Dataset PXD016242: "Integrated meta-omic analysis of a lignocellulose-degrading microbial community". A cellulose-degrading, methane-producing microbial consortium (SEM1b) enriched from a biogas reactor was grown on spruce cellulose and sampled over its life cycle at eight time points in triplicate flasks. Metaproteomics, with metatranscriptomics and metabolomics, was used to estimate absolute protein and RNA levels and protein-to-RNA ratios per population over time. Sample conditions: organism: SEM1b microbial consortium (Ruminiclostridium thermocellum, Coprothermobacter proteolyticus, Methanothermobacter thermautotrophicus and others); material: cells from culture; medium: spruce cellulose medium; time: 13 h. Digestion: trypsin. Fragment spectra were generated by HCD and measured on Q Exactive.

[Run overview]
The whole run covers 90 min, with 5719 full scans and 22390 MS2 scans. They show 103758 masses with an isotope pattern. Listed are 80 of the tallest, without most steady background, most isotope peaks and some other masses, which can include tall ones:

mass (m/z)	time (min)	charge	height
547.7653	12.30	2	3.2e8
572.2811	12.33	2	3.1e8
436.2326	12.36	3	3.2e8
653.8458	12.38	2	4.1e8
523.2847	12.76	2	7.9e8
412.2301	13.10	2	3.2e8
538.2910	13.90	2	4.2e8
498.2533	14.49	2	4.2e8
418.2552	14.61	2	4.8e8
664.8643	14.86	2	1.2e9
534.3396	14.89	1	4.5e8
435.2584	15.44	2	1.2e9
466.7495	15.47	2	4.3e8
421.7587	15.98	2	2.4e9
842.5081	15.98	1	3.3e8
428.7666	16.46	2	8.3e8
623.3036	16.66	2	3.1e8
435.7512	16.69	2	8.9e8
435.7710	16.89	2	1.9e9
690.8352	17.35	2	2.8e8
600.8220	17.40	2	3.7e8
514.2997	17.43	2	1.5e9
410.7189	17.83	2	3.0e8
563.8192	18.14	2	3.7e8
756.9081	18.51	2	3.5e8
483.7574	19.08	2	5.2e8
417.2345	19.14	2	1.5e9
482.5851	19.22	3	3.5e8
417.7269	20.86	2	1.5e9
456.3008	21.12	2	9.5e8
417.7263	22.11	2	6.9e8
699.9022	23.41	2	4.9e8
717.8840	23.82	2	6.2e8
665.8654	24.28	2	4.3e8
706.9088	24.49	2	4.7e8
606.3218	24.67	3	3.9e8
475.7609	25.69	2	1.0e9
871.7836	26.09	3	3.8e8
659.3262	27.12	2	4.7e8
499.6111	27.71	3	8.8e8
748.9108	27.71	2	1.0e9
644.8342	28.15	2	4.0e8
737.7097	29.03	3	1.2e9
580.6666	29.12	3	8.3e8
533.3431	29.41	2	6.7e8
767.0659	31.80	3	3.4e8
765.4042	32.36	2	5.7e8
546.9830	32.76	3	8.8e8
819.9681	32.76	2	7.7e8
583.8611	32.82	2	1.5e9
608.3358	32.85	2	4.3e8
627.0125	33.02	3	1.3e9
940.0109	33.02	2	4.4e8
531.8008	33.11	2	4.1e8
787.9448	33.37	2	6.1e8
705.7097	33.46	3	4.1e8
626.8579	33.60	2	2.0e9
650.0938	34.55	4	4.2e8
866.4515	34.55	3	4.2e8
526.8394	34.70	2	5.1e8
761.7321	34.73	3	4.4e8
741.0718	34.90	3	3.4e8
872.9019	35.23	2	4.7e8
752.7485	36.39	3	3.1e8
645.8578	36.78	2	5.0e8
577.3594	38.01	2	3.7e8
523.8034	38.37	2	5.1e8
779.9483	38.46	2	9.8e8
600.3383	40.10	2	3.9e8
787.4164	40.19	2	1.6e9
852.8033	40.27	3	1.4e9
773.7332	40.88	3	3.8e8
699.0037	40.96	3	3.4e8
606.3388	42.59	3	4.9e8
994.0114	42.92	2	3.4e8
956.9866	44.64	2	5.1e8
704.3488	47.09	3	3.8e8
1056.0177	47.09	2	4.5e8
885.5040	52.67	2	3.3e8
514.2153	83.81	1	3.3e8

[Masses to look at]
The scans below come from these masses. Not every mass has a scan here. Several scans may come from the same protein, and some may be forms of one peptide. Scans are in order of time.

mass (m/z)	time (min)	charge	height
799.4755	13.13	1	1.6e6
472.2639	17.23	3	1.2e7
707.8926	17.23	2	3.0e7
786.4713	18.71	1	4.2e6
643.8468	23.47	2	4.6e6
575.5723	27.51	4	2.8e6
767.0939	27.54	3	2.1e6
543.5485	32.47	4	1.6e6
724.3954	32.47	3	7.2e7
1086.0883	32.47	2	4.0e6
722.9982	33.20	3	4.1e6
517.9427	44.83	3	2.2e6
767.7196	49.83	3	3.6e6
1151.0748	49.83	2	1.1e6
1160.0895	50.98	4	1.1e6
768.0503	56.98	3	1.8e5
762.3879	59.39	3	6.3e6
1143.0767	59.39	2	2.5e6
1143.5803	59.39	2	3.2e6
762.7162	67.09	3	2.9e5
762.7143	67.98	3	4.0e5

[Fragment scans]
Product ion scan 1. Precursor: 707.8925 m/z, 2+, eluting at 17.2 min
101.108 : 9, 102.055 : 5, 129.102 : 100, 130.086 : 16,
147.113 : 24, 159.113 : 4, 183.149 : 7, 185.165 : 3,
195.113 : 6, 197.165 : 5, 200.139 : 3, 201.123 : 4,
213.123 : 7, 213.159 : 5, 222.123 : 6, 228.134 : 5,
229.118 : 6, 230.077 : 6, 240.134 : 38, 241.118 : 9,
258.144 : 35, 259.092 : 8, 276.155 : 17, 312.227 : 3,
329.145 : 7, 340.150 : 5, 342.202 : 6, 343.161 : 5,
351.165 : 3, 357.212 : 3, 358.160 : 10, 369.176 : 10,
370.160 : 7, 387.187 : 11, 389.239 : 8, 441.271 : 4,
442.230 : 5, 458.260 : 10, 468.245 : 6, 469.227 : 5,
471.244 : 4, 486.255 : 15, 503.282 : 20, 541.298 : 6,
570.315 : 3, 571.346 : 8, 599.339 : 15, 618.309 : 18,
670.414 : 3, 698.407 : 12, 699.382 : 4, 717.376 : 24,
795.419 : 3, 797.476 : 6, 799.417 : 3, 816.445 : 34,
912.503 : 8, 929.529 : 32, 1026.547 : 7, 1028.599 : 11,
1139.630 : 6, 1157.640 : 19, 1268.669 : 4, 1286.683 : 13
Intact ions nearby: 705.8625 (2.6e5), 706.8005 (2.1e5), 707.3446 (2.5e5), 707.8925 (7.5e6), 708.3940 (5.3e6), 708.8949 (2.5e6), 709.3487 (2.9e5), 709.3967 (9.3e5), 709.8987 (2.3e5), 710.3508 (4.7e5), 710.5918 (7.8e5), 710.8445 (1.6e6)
First choice: KEEVIVVDNLEK
Confidence: very strong
Next best: none close
What each peak is: 101.11 a1 | 102.06 immonium E | 129.10 y1-H2O | 130.09 y1-NH3 | 147.11 y1 | 185.17 int VI-CO | 200.14 int NL-CO | 201.12 int EV-CO | 213.16 int VI | 228.13 int NL | 229.12 int EV | 230.08 int DN | 240.13 b2-H2O | 241.12 b2-NH3 | 258.14 b2 | 259.09 int EE | 276.16 y2 | 312.23 int VIV | 329.15 int VDN | 340.15 int EEV-H2O | 342.20 int EVI | 343.16 int DNL | 358.16 int EEV | 369.18 b3-H2O | 370.16 b3-NH3 | 387.19 b3 | 389.24 y3 | 441.27 int EVIV | 442.23 int VDNL | 458.26 a4 | 468.25 b4-H2O | 469.23 b4-NH3 | 471.24 int EEVI | 486.26 b4 | 503.28 y4 | 570.32 b10^2 | 571.35 a5 | 599.34 b5 | 618.31 y5 | 670.41 a6 | 698.41 b6 | 699.38 precursor-NH3^2 | 717.38 y6 | 797.48 b7 | 799.42 y7-NH3 | 816.45 y7 | 912.50 b8 | 929.53 y8 | 1026.55 b9 | 1028.60 y9 | 1139.63 b10 | 1157.64 y10 | 1268.67 b11 | 1286.68 y11

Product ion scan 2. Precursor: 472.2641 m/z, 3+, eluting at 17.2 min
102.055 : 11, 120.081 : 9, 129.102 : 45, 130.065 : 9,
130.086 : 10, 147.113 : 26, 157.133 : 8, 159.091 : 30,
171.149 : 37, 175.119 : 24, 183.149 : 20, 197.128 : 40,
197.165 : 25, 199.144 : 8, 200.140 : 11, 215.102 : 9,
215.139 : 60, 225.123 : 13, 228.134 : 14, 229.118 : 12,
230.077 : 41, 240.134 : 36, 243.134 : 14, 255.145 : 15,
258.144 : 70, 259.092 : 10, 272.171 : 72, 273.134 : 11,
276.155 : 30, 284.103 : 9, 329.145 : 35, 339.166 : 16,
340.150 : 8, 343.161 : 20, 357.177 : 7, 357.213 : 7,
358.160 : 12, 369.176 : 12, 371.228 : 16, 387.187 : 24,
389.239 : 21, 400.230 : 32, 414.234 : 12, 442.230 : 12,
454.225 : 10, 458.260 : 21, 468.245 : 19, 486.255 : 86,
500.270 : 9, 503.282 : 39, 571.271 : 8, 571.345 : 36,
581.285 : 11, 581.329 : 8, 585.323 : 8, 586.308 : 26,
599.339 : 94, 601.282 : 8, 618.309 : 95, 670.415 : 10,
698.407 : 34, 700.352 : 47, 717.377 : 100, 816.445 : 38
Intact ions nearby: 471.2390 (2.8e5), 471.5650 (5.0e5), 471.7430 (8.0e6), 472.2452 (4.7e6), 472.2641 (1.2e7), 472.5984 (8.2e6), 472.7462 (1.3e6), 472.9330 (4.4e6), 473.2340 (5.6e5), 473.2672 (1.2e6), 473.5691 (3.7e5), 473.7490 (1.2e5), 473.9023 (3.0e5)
The same neutral mass as scan 1, at another charge and at about the same time. Recurring here: scan 1's b6, y1, y2, y3, y4, y5, y6 and y7.
First choice: KEEVIVVDNLEK
Confidence: very strong
Next best: none close
What each peak is: 102.06 immonium E | 129.10 y1-H2O | 130.09 y1-NH3 | 147.11 y1 | 171.15 int VV-CO | 199.14 int VV | 200.14 int NL-CO | 215.10 int VD | 215.14 int LE-CO | 225.12 int LE-H2O | 228.13 int NL | 229.12 int EV | 230.08 int DN | 240.13 b2-H2O | 243.13 int LE | 258.14 b2 | 259.09 int EE | 276.16 y2 | 329.15 int VDN | 339.17 int NLE-H2O | 340.15 int EEV-H2O | 343.16 int DNL | 357.18 int NLE | 358.16 int EEV | 369.18 b3-H2O | 371.23 y3-H2O | 387.19 b3 | 389.24 y3 | 442.23 int VDNL | 458.26 a4 | 468.25 b4-H2O | 486.26 b4 | 503.28 y4 | 571.35 a5 | 581.33 b5-H2O | 599.34 b5 | 601.28 y5-NH3 | 618.31 y5 | 670.42 a6 | 698.41 b6 | 700.35 y6-NH3 | 717.38 y6 | 816.45 y7

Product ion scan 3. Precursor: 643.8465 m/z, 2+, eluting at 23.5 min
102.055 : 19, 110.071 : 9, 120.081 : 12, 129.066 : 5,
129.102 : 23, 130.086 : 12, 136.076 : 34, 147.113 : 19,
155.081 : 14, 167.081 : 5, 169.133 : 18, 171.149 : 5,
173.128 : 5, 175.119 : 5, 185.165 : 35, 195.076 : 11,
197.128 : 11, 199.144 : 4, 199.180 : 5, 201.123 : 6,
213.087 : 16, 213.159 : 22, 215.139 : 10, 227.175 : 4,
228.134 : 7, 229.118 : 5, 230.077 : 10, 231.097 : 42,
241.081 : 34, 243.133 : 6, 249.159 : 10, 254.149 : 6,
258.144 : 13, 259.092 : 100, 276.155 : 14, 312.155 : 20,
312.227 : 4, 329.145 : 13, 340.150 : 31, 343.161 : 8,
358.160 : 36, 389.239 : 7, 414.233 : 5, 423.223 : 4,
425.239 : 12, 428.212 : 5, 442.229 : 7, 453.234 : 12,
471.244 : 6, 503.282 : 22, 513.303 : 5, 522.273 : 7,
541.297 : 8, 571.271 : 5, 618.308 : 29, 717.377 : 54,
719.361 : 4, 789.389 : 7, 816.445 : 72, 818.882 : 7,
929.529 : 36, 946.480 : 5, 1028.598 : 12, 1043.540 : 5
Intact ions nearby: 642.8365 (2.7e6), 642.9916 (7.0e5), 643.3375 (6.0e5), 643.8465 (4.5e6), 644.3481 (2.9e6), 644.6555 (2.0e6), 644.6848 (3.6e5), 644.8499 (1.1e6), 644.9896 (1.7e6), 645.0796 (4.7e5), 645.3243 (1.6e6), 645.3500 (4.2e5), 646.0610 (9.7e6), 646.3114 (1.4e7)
Relative to scan 1, this peptide measures about 128.09 Da lighter. The peaks in common include that scan's y2, y3, y4, y5, y6, y7, y8 and y9. Shifted by that mass: that scan's b3 to 259.09 (b2 here), b4 to 358.16 (b3 here), b5 to 471.24 (b4 here).
First choice: EEVIVVDNLEK
Confidence: very strong
Next best: none close
What each peak is: 102.06 a1 | 129.10 y1-H2O | 130.09 y1-NH3 | 147.11 y1 | 171.15 int VV-CO | 185.17 int VI-CO | 199.14 int VV | 201.12 int EV-CO | 213.16 int VI | 215.14 int LE-CO | 228.13 int NL | 229.12 int EV | 230.08 int DN | 231.10 a2 | 241.08 b2-H2O | 243.13 int LE | 258.14 y2-H2O | 259.09 b2 | 276.16 y2 | 312.23 int VIV | 329.15 int VDN | 340.15 b3-H2O | 343.16 int DNL | 358.16 b3 | 389.24 y3 | 428.21 int VVDN | 442.23 int VDNL | 453.23 b4-H2O | 471.24 b4 | 503.28 y4 | 618.31 y5 | 717.38 y6 | 816.45 y7 | 929.53 y8 | 1028.60 y9

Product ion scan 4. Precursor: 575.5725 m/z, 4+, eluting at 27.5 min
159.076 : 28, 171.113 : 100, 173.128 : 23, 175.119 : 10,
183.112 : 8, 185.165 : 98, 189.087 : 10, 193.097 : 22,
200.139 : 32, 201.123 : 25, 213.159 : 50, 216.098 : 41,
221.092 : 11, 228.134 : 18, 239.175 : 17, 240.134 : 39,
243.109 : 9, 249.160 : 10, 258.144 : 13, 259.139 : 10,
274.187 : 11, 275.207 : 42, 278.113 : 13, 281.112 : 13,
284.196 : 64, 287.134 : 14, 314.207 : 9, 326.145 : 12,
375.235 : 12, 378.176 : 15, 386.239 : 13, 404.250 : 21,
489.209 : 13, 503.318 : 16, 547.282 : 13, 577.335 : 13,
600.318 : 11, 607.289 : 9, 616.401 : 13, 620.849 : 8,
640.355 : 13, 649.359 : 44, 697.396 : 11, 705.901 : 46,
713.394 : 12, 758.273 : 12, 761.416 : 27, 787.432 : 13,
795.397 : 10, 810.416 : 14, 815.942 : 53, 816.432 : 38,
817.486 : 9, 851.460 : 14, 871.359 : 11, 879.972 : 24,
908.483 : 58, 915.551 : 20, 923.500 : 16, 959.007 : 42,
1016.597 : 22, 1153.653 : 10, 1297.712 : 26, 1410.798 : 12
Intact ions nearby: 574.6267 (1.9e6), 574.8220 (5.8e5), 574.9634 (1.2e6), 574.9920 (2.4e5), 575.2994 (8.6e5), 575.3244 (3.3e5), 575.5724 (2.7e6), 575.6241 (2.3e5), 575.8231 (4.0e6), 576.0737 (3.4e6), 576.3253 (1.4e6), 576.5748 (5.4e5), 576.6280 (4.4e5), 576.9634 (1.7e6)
First choice: AVLVTGGAGYIGSHTVAELVEKK
Confidence: very strong
Next best: none close
What each peak is: 159.08 int TG | 171.11 b2 | 173.13 int VT-CO | 183.11 int VT-H2O | 185.17 int VL-CO | 193.10 int GY-CO | 201.12 int VT | 213.16 int VL | 216.10 int TGG | 221.09 int GY | 240.13 int EK-H2O | 243.11 int GGAG | 258.14 int EK | 275.21 y2 | 284.20 b3 | 287.13 int TGGA | 314.21 int LVT | 326.15 int SHT | 386.24 y3-H2O | 404.25 y3 | 503.32 y4 | 577.34 y10^2 | 616.40 y5 | 620.85 y11^2 | 640.36 y12-H2O^2 | 649.36 y12^2 | 705.90 y13^2 | 787.43 y14^2 | 815.94 y15^2 | 851.46 y16^2 | 879.97 y17^2 | 908.48 y18^2 | 915.55 y8 | 959.01 y19^2 | 1016.60 y9 | 1153.65 y10 | 1297.71 y12 | 1410.80 y13

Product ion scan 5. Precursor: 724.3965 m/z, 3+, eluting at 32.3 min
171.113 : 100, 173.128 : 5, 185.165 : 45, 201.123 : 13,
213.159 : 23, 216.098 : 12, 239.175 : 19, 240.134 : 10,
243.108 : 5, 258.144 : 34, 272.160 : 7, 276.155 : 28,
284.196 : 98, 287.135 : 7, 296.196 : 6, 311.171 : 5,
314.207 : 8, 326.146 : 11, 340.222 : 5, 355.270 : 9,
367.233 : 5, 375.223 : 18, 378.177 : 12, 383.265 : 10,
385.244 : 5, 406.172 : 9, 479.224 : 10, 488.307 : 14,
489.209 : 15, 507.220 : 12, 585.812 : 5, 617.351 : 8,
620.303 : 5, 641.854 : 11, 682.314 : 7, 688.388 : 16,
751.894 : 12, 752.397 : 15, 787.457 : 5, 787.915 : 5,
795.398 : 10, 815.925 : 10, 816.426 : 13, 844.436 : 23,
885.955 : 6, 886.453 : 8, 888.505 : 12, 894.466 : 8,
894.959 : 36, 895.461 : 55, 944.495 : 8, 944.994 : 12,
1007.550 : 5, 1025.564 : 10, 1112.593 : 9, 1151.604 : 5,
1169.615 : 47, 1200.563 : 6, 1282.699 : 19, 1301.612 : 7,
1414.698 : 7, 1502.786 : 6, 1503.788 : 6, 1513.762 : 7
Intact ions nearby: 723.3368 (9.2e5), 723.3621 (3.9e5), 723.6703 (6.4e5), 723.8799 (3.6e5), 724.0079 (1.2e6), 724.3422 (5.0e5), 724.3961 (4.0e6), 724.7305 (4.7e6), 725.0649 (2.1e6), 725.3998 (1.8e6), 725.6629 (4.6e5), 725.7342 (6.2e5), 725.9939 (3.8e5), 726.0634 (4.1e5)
Compared with scan 4, this peptide measures about 128.09 Da lighter. The peaks in common include scan 4's b2 and b3. Shifted by that mass: scan 4's y3 to 276.16 (y2 here), y4 to 375.22 (y3 here), y5 to 488.31 (y4 here), y8 to 787.46 (y7 here), y9 to 888.51 (y8 here).
First choice: AVLVTGGAGYIGSHTVAELVEK
Confidence: very strong
Next best: none close
What each peak is: 171.11 b2 | 173.13 int VT-CO | 185.17 int VL-CO | 201.12 int VT | 213.16 int VL | 216.10 int TGG | 243.11 int GGAG | 258.14 y2-H2O | 272.16 int TVA | 276.16 y2 | 284.20 b3 | 287.14 int TGGA | 296.20 int LVT-H2O | 314.21 int LVT | 326.15 int SHT | 355.27 a4 | 375.22 y3 | 383.27 b4 | 488.31 y4 | 617.35 y5 | 641.85 y12^2 | 688.39 y6 | 751.89 y14^2 | 752.40 y14^2 iso1 | 787.46 y7 | 815.93 y16^2 | 816.43 y16^2 iso1 | 844.44 y17^2 | 885.96 y18-H2O^2 | 886.45 y18-NH3^2 | 888.51 y8 | 894.96 y18^2 | 895.46 y18^2 iso1 | 944.50 y19^2 | 944.99 y19^2 iso1 | 1007.55 y9-H2O | 1025.56 y9 | 1112.59 y10 | 1151.60 y11-H2O | 1169.62 y11 | 1282.70 y12 | 1502.79 y14 | 1503.79 y14 iso1

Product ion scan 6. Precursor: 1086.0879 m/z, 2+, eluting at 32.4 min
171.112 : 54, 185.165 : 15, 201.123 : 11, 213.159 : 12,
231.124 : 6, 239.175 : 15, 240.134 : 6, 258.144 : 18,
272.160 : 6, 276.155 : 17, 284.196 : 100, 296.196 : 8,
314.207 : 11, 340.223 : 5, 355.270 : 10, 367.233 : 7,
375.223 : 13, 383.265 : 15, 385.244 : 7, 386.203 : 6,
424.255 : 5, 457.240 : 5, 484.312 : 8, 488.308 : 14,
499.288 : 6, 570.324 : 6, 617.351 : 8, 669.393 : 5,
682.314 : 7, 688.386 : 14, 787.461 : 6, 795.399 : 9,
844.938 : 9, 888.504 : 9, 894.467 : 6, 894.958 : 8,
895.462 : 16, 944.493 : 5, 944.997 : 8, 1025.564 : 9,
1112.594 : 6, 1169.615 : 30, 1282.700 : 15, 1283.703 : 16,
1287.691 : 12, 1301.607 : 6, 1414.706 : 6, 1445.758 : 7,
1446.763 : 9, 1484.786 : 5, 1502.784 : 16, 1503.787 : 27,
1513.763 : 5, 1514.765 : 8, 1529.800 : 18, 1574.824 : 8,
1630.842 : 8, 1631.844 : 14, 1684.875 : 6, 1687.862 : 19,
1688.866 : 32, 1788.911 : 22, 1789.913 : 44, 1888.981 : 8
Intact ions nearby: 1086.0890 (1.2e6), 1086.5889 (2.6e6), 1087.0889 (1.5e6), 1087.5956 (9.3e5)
Same neutral mass as scan 5, at another charge and at about the same time. Recurring here: scan 5's y8, y9, y10, y11, y12, y14, y18^2 and y19^2.
First choice: AVLVTGGAGYIGSHTVAELVEK
Confidence: very strong
Next best: none close
What each peak is: 171.11 b2 | 185.17 int VL-CO | 201.12 int VT | 213.16 int VL | 258.14 y2-H2O | 272.16 int TVA | 276.16 y2 | 284.20 b3 | 296.20 int LVT-H2O | 314.21 int LVT | 355.27 a4 | 375.22 y3 | 383.27 b4 | 484.31 b5 | 488.31 y4 | 617.35 y5 | 669.39 b8 | 688.39 y6 | 787.46 y7 | 888.50 y8 | 894.96 y18^2 | 895.46 y18^2 iso1 | 944.49 y19^2 | 945.00 y19^2 iso1 | 1025.56 y9 | 1112.59 y10 | 1169.62 y11 | 1282.70 y12 | 1283.70 y12 iso1 | 1445.76 y13 | 1446.76 y13 iso1 | 1502.78 y14 | 1503.79 y14 iso1 | 1630.84 y16 | 1631.84 y16 iso1 | 1687.86 y17 | 1688.87 y17 iso1 | 1788.91 y18 | 1789.91 y18 iso1

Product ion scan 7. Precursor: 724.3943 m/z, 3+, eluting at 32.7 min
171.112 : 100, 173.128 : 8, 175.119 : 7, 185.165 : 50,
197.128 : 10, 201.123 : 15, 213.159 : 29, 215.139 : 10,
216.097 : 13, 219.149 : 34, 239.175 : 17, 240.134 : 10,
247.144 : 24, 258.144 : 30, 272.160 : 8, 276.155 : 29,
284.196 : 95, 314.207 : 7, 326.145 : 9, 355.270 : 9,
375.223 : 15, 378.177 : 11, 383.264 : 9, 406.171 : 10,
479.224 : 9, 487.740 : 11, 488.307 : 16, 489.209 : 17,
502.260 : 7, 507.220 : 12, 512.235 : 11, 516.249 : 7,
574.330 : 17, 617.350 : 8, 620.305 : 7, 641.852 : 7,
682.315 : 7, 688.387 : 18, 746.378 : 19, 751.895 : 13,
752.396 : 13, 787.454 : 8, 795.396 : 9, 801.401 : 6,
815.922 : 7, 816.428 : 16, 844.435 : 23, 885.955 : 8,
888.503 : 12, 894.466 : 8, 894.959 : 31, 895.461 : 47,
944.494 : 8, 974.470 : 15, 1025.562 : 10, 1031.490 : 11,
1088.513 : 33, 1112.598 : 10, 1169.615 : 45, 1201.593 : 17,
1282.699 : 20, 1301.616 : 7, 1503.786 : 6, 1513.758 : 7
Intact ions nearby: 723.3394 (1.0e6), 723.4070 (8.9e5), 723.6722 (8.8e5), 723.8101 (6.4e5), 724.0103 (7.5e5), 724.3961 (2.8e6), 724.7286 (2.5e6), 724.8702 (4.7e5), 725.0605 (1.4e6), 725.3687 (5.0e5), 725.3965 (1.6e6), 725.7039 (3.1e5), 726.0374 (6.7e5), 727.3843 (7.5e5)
The same neutral mass as scan 6, at another charge and at about the same time. Recurring here: that scan's y7, y8, y9, y10, y11, y12, y18^2 and y19^2.
First choice: AVLVTGGAGYIGSHTVAELVEK
Confidence: very strong
Next best: none close
What each peak is: 171.11 b2 | 173.13 int VT-CO | 185.17 int VL-CO | 201.12 int VT | 213.16 int VL | 216.10 int TGG | 258.14 y2-H2O | 272.16 int TVA | 276.16 y2 | 284.20 b3 | 314.21 int LVT | 326.15 int SHT | 355.27 a4 | 375.22 y3 | 383.26 b4 | 488.31 y4 | 617.35 y5 | 641.85 y12^2 | 688.39 y6 | 751.90 y14^2 | 752.40 y14^2 iso1 | 787.45 y7 | 815.92 y16^2 | 844.44 y17^2 | 885.96 y18-H2O^2 | 888.50 y8 | 894.96 y18^2 | 895.46 y18^2 iso1 | 944.49 y19^2 | 1025.56 y9 | 1112.60 y10 | 1169.62 y11 | 1282.70 y12

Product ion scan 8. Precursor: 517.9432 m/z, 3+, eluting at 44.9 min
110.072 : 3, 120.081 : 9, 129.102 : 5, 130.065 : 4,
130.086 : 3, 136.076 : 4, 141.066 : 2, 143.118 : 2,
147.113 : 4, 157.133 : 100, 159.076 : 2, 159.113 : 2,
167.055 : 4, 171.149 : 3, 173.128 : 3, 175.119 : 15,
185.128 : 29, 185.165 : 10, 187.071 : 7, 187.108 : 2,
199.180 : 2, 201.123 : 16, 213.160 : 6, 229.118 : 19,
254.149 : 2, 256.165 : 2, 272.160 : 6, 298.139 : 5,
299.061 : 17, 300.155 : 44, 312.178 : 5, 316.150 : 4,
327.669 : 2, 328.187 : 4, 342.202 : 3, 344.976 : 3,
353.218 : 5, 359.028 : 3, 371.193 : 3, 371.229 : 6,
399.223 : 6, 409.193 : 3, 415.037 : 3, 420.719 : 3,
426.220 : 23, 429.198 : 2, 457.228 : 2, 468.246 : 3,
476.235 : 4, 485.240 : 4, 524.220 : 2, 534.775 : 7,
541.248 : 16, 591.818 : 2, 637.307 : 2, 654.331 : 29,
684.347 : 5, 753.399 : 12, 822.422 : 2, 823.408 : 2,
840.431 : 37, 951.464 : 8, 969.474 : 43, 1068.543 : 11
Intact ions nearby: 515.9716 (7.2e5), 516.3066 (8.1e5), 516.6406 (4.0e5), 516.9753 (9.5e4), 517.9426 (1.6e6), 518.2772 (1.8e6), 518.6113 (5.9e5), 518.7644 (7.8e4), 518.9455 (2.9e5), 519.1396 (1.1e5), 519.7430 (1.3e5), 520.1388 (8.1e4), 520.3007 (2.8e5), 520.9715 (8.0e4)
First choice: no reliable match

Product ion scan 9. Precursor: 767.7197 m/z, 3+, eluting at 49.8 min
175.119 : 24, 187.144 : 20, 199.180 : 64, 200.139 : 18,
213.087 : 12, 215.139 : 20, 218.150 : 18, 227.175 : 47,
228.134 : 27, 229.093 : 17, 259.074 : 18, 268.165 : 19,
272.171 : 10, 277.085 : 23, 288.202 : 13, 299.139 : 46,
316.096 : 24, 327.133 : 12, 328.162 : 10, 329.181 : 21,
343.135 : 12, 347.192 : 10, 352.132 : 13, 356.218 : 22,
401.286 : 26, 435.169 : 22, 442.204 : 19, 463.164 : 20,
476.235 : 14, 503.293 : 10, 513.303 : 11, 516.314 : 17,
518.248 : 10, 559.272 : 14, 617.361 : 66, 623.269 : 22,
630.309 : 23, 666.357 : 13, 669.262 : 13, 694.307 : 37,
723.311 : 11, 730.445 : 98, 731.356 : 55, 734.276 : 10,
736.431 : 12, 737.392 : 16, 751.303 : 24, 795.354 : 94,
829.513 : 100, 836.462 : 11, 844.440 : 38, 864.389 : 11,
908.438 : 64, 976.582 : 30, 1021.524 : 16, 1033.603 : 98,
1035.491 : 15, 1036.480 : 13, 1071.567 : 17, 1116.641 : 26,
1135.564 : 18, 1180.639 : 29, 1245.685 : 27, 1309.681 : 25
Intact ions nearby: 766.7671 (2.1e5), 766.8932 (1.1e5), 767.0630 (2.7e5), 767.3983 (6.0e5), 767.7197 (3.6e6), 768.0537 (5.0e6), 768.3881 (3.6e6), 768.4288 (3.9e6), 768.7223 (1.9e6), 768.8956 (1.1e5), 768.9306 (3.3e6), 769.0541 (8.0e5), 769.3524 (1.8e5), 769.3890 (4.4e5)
First choice: YYNNNVIATLNLLTAM(+15.99)EEAK
Confidence: very strong
Next best: none close
What each peak is: 200.14 y2-H2O | 218.15 y2 | 299.14 a2 | 327.13 b2 | 328.16 int NNV | 329.18 y3-H2O | 343.14 int NNN | 347.19 y3 | 442.20 int NNNV | 476.24 y4 | 559.27 y5-CH4SO | 623.27 y5 | 630.31 y6-CH4SO | 669.26 b5 | 694.31 y6 | 731.36 y7-CH4SO | 751.30 b6-NH3 | 795.35 y7 | 844.44 y8-CH4SO | 864.39 b7-NH3 | 908.44 y8 | 1021.52 y9 | 1035.49 b9-H2O | 1036.48 b9-NH3 | 1071.57 y10-CH4SO | 1135.56 y10
Further peaks fit a co-eluting peptide: LLEM(+15.99)GFVITDIIR (2+, m/z 768.43): 175.12 y1 | 227.18 b2 | 288.20 y2 | 356.22 b3 | 401.29 y3 | 516.31 y4 | 617.36 y5 | 730.45 y6 | 829.51 y7 | 976.58 y8 | 1033.60 y9 | 1180.64 y10 | 1309.68 y11

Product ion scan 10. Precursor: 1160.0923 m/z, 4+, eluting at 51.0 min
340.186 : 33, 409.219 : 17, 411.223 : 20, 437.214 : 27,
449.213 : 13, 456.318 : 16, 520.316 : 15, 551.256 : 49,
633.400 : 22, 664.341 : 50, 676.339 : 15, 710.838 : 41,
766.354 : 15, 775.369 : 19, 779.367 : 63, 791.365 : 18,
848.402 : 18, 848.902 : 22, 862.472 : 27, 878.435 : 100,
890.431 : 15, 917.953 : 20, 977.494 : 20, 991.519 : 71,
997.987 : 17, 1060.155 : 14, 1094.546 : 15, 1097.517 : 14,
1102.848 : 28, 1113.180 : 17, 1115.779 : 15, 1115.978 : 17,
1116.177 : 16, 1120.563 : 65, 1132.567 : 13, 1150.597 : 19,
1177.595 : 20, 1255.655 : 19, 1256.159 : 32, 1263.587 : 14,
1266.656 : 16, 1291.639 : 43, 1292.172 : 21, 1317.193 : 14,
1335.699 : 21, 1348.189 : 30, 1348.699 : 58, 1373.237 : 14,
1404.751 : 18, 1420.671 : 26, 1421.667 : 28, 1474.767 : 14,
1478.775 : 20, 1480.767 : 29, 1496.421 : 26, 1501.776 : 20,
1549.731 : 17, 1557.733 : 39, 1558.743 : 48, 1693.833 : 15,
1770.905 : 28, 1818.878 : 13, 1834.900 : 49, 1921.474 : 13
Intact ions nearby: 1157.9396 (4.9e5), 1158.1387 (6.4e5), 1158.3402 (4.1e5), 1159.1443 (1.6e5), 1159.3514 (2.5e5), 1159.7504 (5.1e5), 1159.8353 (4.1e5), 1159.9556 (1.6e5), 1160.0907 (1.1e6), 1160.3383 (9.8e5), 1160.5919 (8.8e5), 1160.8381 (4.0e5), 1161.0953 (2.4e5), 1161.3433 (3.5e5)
First choice: no reliable match

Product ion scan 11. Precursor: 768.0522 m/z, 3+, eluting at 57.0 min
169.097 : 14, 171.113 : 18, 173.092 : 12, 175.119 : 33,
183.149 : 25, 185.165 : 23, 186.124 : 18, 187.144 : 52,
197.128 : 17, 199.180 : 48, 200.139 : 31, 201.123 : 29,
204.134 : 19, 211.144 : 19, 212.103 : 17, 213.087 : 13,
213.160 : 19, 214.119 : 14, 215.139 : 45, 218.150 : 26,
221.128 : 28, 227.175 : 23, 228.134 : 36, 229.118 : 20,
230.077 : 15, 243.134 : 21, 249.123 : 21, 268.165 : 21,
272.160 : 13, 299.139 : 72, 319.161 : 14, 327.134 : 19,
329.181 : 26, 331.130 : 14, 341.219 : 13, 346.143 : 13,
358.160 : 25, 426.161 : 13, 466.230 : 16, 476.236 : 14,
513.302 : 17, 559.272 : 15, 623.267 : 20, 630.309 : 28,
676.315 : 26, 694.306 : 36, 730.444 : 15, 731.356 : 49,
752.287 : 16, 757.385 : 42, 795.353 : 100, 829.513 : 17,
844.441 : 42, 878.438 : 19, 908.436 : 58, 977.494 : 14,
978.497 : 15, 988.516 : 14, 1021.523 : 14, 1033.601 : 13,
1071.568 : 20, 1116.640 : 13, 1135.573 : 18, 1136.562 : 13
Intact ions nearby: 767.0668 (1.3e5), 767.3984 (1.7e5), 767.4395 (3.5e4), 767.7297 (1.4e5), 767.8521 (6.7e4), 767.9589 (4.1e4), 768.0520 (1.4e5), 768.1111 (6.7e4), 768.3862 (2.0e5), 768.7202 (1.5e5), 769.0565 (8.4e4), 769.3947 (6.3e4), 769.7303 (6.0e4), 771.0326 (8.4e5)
First choice: YYNN(+0.98)NVIATLNLLTAM(+15.99)EEAK
Confidence: very weak
Next best: YYNNNVIATLNLLTAM(+15.99)EEAK as its M+1 isotope - very weak; YYN(+0.98)NNVIATLNLLTAM(+15.99)EEAK - very weak; YYNNN(+0.98)VIATLNLLTAM(+15.99)EEAK - very weak
Either deamidation, or the instrument picked a heavier isotope.
What each peak is (top candidate): 200.14 y2-H2O | 201.12 y2-NH3 | 218.15 y2 | 299.14 a2 | 327.13 b2 | 329.18 y3-H2O | 341.22 int LNL | 476.24 y4 | 559.27 y5-CH4SO | 623.27 y5 | 630.31 y6-CH4SO | 694.31 y6 | 731.36 y7-CH4SO | 752.29 b6-NH3 | 795.35 y7 | 844.44 y8-CH4SO | 908.44 y8 | 1021.52 y9 | 1071.57 y10-CH4SO | 1135.57 y10

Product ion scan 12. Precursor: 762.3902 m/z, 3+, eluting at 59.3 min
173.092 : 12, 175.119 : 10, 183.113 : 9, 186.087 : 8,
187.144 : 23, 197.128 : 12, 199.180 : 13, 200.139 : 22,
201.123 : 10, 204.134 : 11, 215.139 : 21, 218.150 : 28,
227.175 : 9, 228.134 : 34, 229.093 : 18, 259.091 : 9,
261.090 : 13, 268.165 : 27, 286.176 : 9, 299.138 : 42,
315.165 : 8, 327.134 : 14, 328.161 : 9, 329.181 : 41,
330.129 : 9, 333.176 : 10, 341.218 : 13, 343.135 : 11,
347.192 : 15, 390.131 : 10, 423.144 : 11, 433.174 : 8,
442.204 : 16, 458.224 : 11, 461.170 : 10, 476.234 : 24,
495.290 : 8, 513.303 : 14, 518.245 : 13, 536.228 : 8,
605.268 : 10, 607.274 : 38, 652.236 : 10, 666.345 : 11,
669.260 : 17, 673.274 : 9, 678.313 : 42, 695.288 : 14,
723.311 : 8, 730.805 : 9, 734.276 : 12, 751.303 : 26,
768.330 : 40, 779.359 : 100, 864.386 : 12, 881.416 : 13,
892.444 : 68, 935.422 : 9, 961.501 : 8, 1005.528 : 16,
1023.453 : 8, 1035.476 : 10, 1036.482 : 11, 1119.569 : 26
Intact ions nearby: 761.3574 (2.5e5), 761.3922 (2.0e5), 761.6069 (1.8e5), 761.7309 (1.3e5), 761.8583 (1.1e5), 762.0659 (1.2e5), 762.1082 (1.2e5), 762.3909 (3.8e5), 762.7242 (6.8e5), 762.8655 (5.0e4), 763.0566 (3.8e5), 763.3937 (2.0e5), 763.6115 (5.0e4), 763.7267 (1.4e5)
Compared with scan 9, this peptide measures about 15.99 Da lighter. Recurring here: scan 9's b2, b5, y2, y3 and y4. Shifted by that mass: scan 9's y5 to 607.27, y6 to 678.31, y7 to 779.36, y8 to 892.44, y9 to 1005.53.
First choice: YYNNNVIATLNLLTAMEEAK
Confidence: very strong
Next best: none close
What each peak is: 173.09 int AT | 187.14 int TL-CO | 197.13 int TL-H2O | 199.18 int LL-CO | 200.14 y2-H2O | 201.12 y2-NH3 | 215.14 int TL | 218.15 y2 | 227.18 int LL | 228.13 int LN | 229.09 int NN | 259.09 int EE | 261.09 int ME | 268.17 int IAT-H2O | 286.18 int IAT | 299.14 a2 | 327.13 b2 | 328.16 int NNV | 329.18 y3-H2O | 330.13 int EEA | 341.22 int LNL | 343.14 int NNN | 347.19 y3 | 390.13 int MEE | 433.17 int TAME | 442.20 int NNNV | 458.22 y4-H2O | 461.17 int AMEE | 476.23 y4 | 607.27 y5 | 652.24 b5-NH3 | 669.26 b5 | 678.31 y6 | 751.30 b6-NH3 | 768.33 b6 | 779.36 y7 | 864.39 b7-NH3 | 881.42 b7 | 892.44 y8 | 935.42 b8-NH3 | 1005.53 y9 | 1119.57 y10

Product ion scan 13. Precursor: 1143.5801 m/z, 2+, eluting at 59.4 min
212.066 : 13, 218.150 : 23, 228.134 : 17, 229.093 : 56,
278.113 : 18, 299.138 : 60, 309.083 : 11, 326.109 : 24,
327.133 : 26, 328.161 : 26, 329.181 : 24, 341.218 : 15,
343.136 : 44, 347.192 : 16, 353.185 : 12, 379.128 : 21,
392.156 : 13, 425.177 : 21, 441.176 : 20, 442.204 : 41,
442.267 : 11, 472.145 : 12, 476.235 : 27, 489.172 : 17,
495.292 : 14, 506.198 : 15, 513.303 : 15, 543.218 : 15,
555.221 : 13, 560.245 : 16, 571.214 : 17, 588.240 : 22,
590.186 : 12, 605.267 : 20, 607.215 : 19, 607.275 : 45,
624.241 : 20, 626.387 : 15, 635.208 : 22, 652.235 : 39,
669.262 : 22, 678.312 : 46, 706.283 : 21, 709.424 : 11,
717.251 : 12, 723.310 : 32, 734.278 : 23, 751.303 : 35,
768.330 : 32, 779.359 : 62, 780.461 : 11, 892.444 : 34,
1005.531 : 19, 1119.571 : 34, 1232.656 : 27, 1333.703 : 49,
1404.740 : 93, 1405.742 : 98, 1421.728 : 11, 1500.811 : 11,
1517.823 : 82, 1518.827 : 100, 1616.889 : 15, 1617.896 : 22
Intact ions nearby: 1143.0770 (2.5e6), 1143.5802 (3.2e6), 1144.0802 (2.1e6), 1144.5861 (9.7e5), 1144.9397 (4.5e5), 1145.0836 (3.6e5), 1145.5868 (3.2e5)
First choice: YYNNNVIATLNLLTAMEEAK as its M+1 isotope
Confidence: very strong
Next best: none close
What each peak is: 218.15 y2 | 228.13 int LN | 229.09 int NN | 278.11 int YN | 299.14 a2 | 327.13 b2 | 328.16 int NNV | 329.18 y3-H2O | 341.22 int LNL | 343.14 int NNN | 347.19 y3 | 392.16 int YNN | 441.18 b3 | 442.20 int NNNV | 442.27 int TLNL | 476.24 y4 | 506.20 int YNNN | 555.22 b4 | 607.28 y5 | 652.24 b5-NH3 | 669.26 b5 | 678.31 y6 | 751.30 b6-NH3 | 768.33 b6 | 779.36 y7 | 892.44 y8 | 1005.53 y9 | 1119.57 y10 | 1232.66 y11 | 1333.70 y12 | 1404.74 y13 | 1405.74 y13 iso1 | 1517.82 y14 | 1518.83 y14 iso1 | 1616.89 y15 | 1617.90 y15 iso1

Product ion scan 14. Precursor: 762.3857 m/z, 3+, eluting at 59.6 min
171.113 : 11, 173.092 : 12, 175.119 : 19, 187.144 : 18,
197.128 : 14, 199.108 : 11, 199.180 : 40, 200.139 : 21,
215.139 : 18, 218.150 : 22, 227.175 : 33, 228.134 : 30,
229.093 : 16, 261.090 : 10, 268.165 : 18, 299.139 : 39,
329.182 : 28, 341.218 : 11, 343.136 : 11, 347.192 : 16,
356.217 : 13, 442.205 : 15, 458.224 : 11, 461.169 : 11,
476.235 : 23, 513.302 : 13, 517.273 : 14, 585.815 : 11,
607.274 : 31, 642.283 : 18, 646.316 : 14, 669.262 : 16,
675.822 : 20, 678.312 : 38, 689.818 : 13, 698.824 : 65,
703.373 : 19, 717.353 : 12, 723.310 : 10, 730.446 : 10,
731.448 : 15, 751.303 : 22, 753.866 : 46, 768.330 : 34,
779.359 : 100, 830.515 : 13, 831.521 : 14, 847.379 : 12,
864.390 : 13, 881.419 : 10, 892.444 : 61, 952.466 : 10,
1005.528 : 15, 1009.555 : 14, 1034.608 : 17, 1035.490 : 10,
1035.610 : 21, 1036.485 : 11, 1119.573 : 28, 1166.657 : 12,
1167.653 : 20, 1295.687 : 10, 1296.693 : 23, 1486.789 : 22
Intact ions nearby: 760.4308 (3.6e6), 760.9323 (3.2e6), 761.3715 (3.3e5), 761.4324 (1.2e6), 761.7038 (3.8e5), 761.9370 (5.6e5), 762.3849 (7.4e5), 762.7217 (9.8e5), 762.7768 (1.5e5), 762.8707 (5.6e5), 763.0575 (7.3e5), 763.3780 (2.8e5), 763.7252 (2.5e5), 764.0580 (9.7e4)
Same precursor as scan 12 and at about the same time. Shared peaks include scan 12's y3, y4, y5, y6, y7, y8, y9 and y10.
First choice: YYNNNVIATLNLLTAMEEAK
Confidence: very strong
Next best: none close
What each peak is: 173.09 int AT | 187.14 int TL-CO | 197.13 int TL-H2O | 199.18 int LL-CO | 200.14 y2-H2O | 215.14 int TL | 218.15 y2 | 227.18 int LL | 228.13 int LN | 229.09 int NN | 261.09 int ME | 299.14 a2 | 329.18 y3-H2O | 341.22 int LNL | 343.14 int NNN | 347.19 y3 | 442.21 int NNNV | 458.22 y4-H2O | 461.17 int AMEE | 476.24 y4 | 607.27 y5 | 669.26 b5 | 678.31 y6 | 751.30 b6-NH3 | 768.33 b6 | 779.36 y7 | 864.39 b7-NH3 | 881.42 b7 | 892.44 y8 | 1005.53 y9 | 1035.49 b9-H2O | 1036.49 b9-H2O iso1 | 1119.57 y10

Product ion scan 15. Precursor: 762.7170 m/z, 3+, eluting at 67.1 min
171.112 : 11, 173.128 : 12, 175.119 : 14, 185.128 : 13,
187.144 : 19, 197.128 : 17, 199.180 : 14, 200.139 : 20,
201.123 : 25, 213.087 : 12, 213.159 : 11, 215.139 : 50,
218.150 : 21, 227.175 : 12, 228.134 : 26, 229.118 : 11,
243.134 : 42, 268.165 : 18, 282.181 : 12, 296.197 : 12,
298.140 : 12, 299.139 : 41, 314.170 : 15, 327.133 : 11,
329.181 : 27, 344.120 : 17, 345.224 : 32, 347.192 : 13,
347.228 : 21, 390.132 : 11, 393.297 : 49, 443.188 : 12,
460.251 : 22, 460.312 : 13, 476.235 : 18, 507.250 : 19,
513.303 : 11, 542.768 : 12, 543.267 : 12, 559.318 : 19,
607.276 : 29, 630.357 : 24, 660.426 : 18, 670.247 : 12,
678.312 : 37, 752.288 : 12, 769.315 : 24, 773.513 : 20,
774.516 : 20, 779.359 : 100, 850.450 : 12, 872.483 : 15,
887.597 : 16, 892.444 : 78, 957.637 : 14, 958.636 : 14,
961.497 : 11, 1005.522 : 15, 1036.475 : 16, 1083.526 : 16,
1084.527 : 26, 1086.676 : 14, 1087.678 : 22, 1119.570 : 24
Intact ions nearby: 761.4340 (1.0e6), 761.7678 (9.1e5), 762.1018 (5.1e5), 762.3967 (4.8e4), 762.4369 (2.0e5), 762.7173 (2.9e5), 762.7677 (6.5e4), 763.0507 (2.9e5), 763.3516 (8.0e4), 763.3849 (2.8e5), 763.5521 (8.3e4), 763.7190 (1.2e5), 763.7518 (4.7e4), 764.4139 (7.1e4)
First choice: YYNN(+0.98)NVIATLNLLTAMEEAK
Confidence: very weak
Next best: YYN(+0.98)NNVIATLNLLTAMEEAK - very weak; YYNNN(+0.98)VIATLNLLTAMEEAK - very weak
The doubt is over which residue is modified.
What each peak is (top candidate): 200.14 y2-H2O | 201.12 y2-NH3 | 218.15 y2 | 299.14 a2 | 327.13 b2 | 329.18 y3-H2O | 344.12 int NN(+0.98)N | 347.19 y3 | 390.13 int MEE | 443.19 int NN(+0.98)NV | 476.24 y4 | 607.28 y5 | 670.25 b5 | 678.31 y6 | 752.29 b6-NH3 | 769.32 b6 | 779.36 y7 | 892.44 y8 | 1005.52 y9 | 1036.48 b9-H2O | 1119.57 y10

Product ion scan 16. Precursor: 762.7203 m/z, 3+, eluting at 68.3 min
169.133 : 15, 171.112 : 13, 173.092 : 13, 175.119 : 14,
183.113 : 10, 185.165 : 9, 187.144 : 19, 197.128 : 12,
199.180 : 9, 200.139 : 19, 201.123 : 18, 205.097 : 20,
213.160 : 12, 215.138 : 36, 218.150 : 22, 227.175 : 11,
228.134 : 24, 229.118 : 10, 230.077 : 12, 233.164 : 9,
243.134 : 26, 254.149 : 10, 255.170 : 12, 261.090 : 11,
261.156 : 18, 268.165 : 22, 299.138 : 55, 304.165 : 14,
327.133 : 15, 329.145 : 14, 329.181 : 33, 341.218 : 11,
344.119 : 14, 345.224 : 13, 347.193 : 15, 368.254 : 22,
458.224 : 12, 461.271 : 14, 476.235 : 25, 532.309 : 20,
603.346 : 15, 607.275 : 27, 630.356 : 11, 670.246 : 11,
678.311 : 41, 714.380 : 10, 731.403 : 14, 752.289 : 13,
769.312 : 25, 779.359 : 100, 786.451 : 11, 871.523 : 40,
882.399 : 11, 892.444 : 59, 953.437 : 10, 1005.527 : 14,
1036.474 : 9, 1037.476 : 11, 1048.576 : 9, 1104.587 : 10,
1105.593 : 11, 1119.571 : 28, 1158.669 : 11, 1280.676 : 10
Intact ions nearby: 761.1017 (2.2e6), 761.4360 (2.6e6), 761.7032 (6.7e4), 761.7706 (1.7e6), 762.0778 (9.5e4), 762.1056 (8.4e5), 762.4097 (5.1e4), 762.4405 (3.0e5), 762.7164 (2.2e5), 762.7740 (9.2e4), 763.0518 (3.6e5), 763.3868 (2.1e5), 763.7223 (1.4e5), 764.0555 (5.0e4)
First choice: YYNN(+0.98)NVIATLNLLTAMEEAK
Confidence: weak
Next best: YYN(+0.98)NNVIATLNLLTAMEEAK - very weak; YYNNN(+0.98)VIATLNLLTAMEEAK - very weak
The doubt is over which residue is modified.
What each peak is (top candidate): 173.09 int AT | 185.17 int VI-CO | 187.14 int TL-CO | 197.13 int TL-H2O | 199.18 int LL-CO | 200.14 y2-H2O | 201.12 y2-NH3 | 213.16 int VI | 215.14 int TL | 218.15 y2 | 227.18 int LL | 228.13 int LN | 230.08 int NN(+0.98) | 261.09 int ME | 299.14 a2 | 327.13 b2 | 329.15 int N(+0.98)NV | 329.18 y3-H2O | 341.22 int LNL | 344.12 int NN(+0.98)N | 347.19 y3 | 458.22 y4-H2O | 476.24 y4 | 607.28 y5 | 670.25 b5 | 678.31 y6 | 752.29 b6-NH3 | 769.31 b6 | 779.36 y7 | 882.40 b7 | 892.44 y8 | 953.44 b8 | 1005.53 y9 | 1036.47 b9-H2O | 1037.48 b9-H2O iso1 | 1119.57 y10

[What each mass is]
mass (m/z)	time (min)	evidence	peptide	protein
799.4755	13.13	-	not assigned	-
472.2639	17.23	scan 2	KEEVIVVDNLEK	UDP-glucose 4-epimerase (A3DBU8)
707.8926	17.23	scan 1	KEEVIVVDNLEK	UDP-glucose 4-epimerase (A3DBU8)
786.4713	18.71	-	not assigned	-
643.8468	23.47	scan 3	EEVIVVDNLEK	UDP-glucose 4-epimerase (A3DBU8)
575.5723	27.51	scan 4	AVLVTGGAGYIGSHTVAELVEKK	UDP-glucose 4-epimerase (A3DBU8)
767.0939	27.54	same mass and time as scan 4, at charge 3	AVLVTGGAGYIGSHTVAELVEKK	UDP-glucose 4-epimerase (A3DBU8)
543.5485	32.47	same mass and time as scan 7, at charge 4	AVLVTGGAGYIGSHTVAELVEK	UDP-glucose 4-epimerase (A3DBU8)
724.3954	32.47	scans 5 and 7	AVLVTGGAGYIGSHTVAELVEK	UDP-glucose 4-epimerase (A3DBU8)
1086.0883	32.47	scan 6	AVLVTGGAGYIGSHTVAELVEK	UDP-glucose 4-epimerase (A3DBU8)
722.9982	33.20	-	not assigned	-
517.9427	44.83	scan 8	not assigned	-
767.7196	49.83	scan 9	YYNNNVIATLNLLTAM(+15.99)EEAK	UDP-glucose 4-epimerase (A3DBU8)
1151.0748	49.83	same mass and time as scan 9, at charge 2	YYNNNVIATLNLLTAM(+15.99)EEAK	UDP-glucose 4-epimerase (A3DBU8)
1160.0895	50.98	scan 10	not assigned	-
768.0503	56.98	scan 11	YYNN(+0.98)NVIATLNLLTAM(+15.99)EEAK (uncertain)	UDP-glucose 4-epimerase (A3DBU8)
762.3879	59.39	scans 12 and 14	YYNNNVIATLNLLTAMEEAK	UDP-glucose 4-epimerase (A3DBU8)
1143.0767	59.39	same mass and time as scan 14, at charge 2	YYNNNVIATLNLLTAMEEAK	UDP-glucose 4-epimerase (A3DBU8)
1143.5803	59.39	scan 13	YYNNNVIATLNLLTAMEEAK as its M+1 isotope	UDP-glucose 4-epimerase (A3DBU8)
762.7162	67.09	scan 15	YYNN(+0.98)NVIATLNLLTAMEEAK (site uncertain)	UDP-glucose 4-epimerase (A3DBU8)
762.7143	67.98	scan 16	YYNN(+0.98)NVIATLNLLTAMEEAK (site uncertain)	UDP-glucose 4-epimerase (A3DBU8)

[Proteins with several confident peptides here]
- Scans 1, 2, 3, 4, 5, 6, 7, 9, 11, 12, 13, 14, 15 and 16: 5 peptides of UDP-glucose 4-epimerase (Cthe_0186, A3DBU8, Acetivibrio thermocellus). These scans cover residues 27-60 and 113-132 of its 354 residues.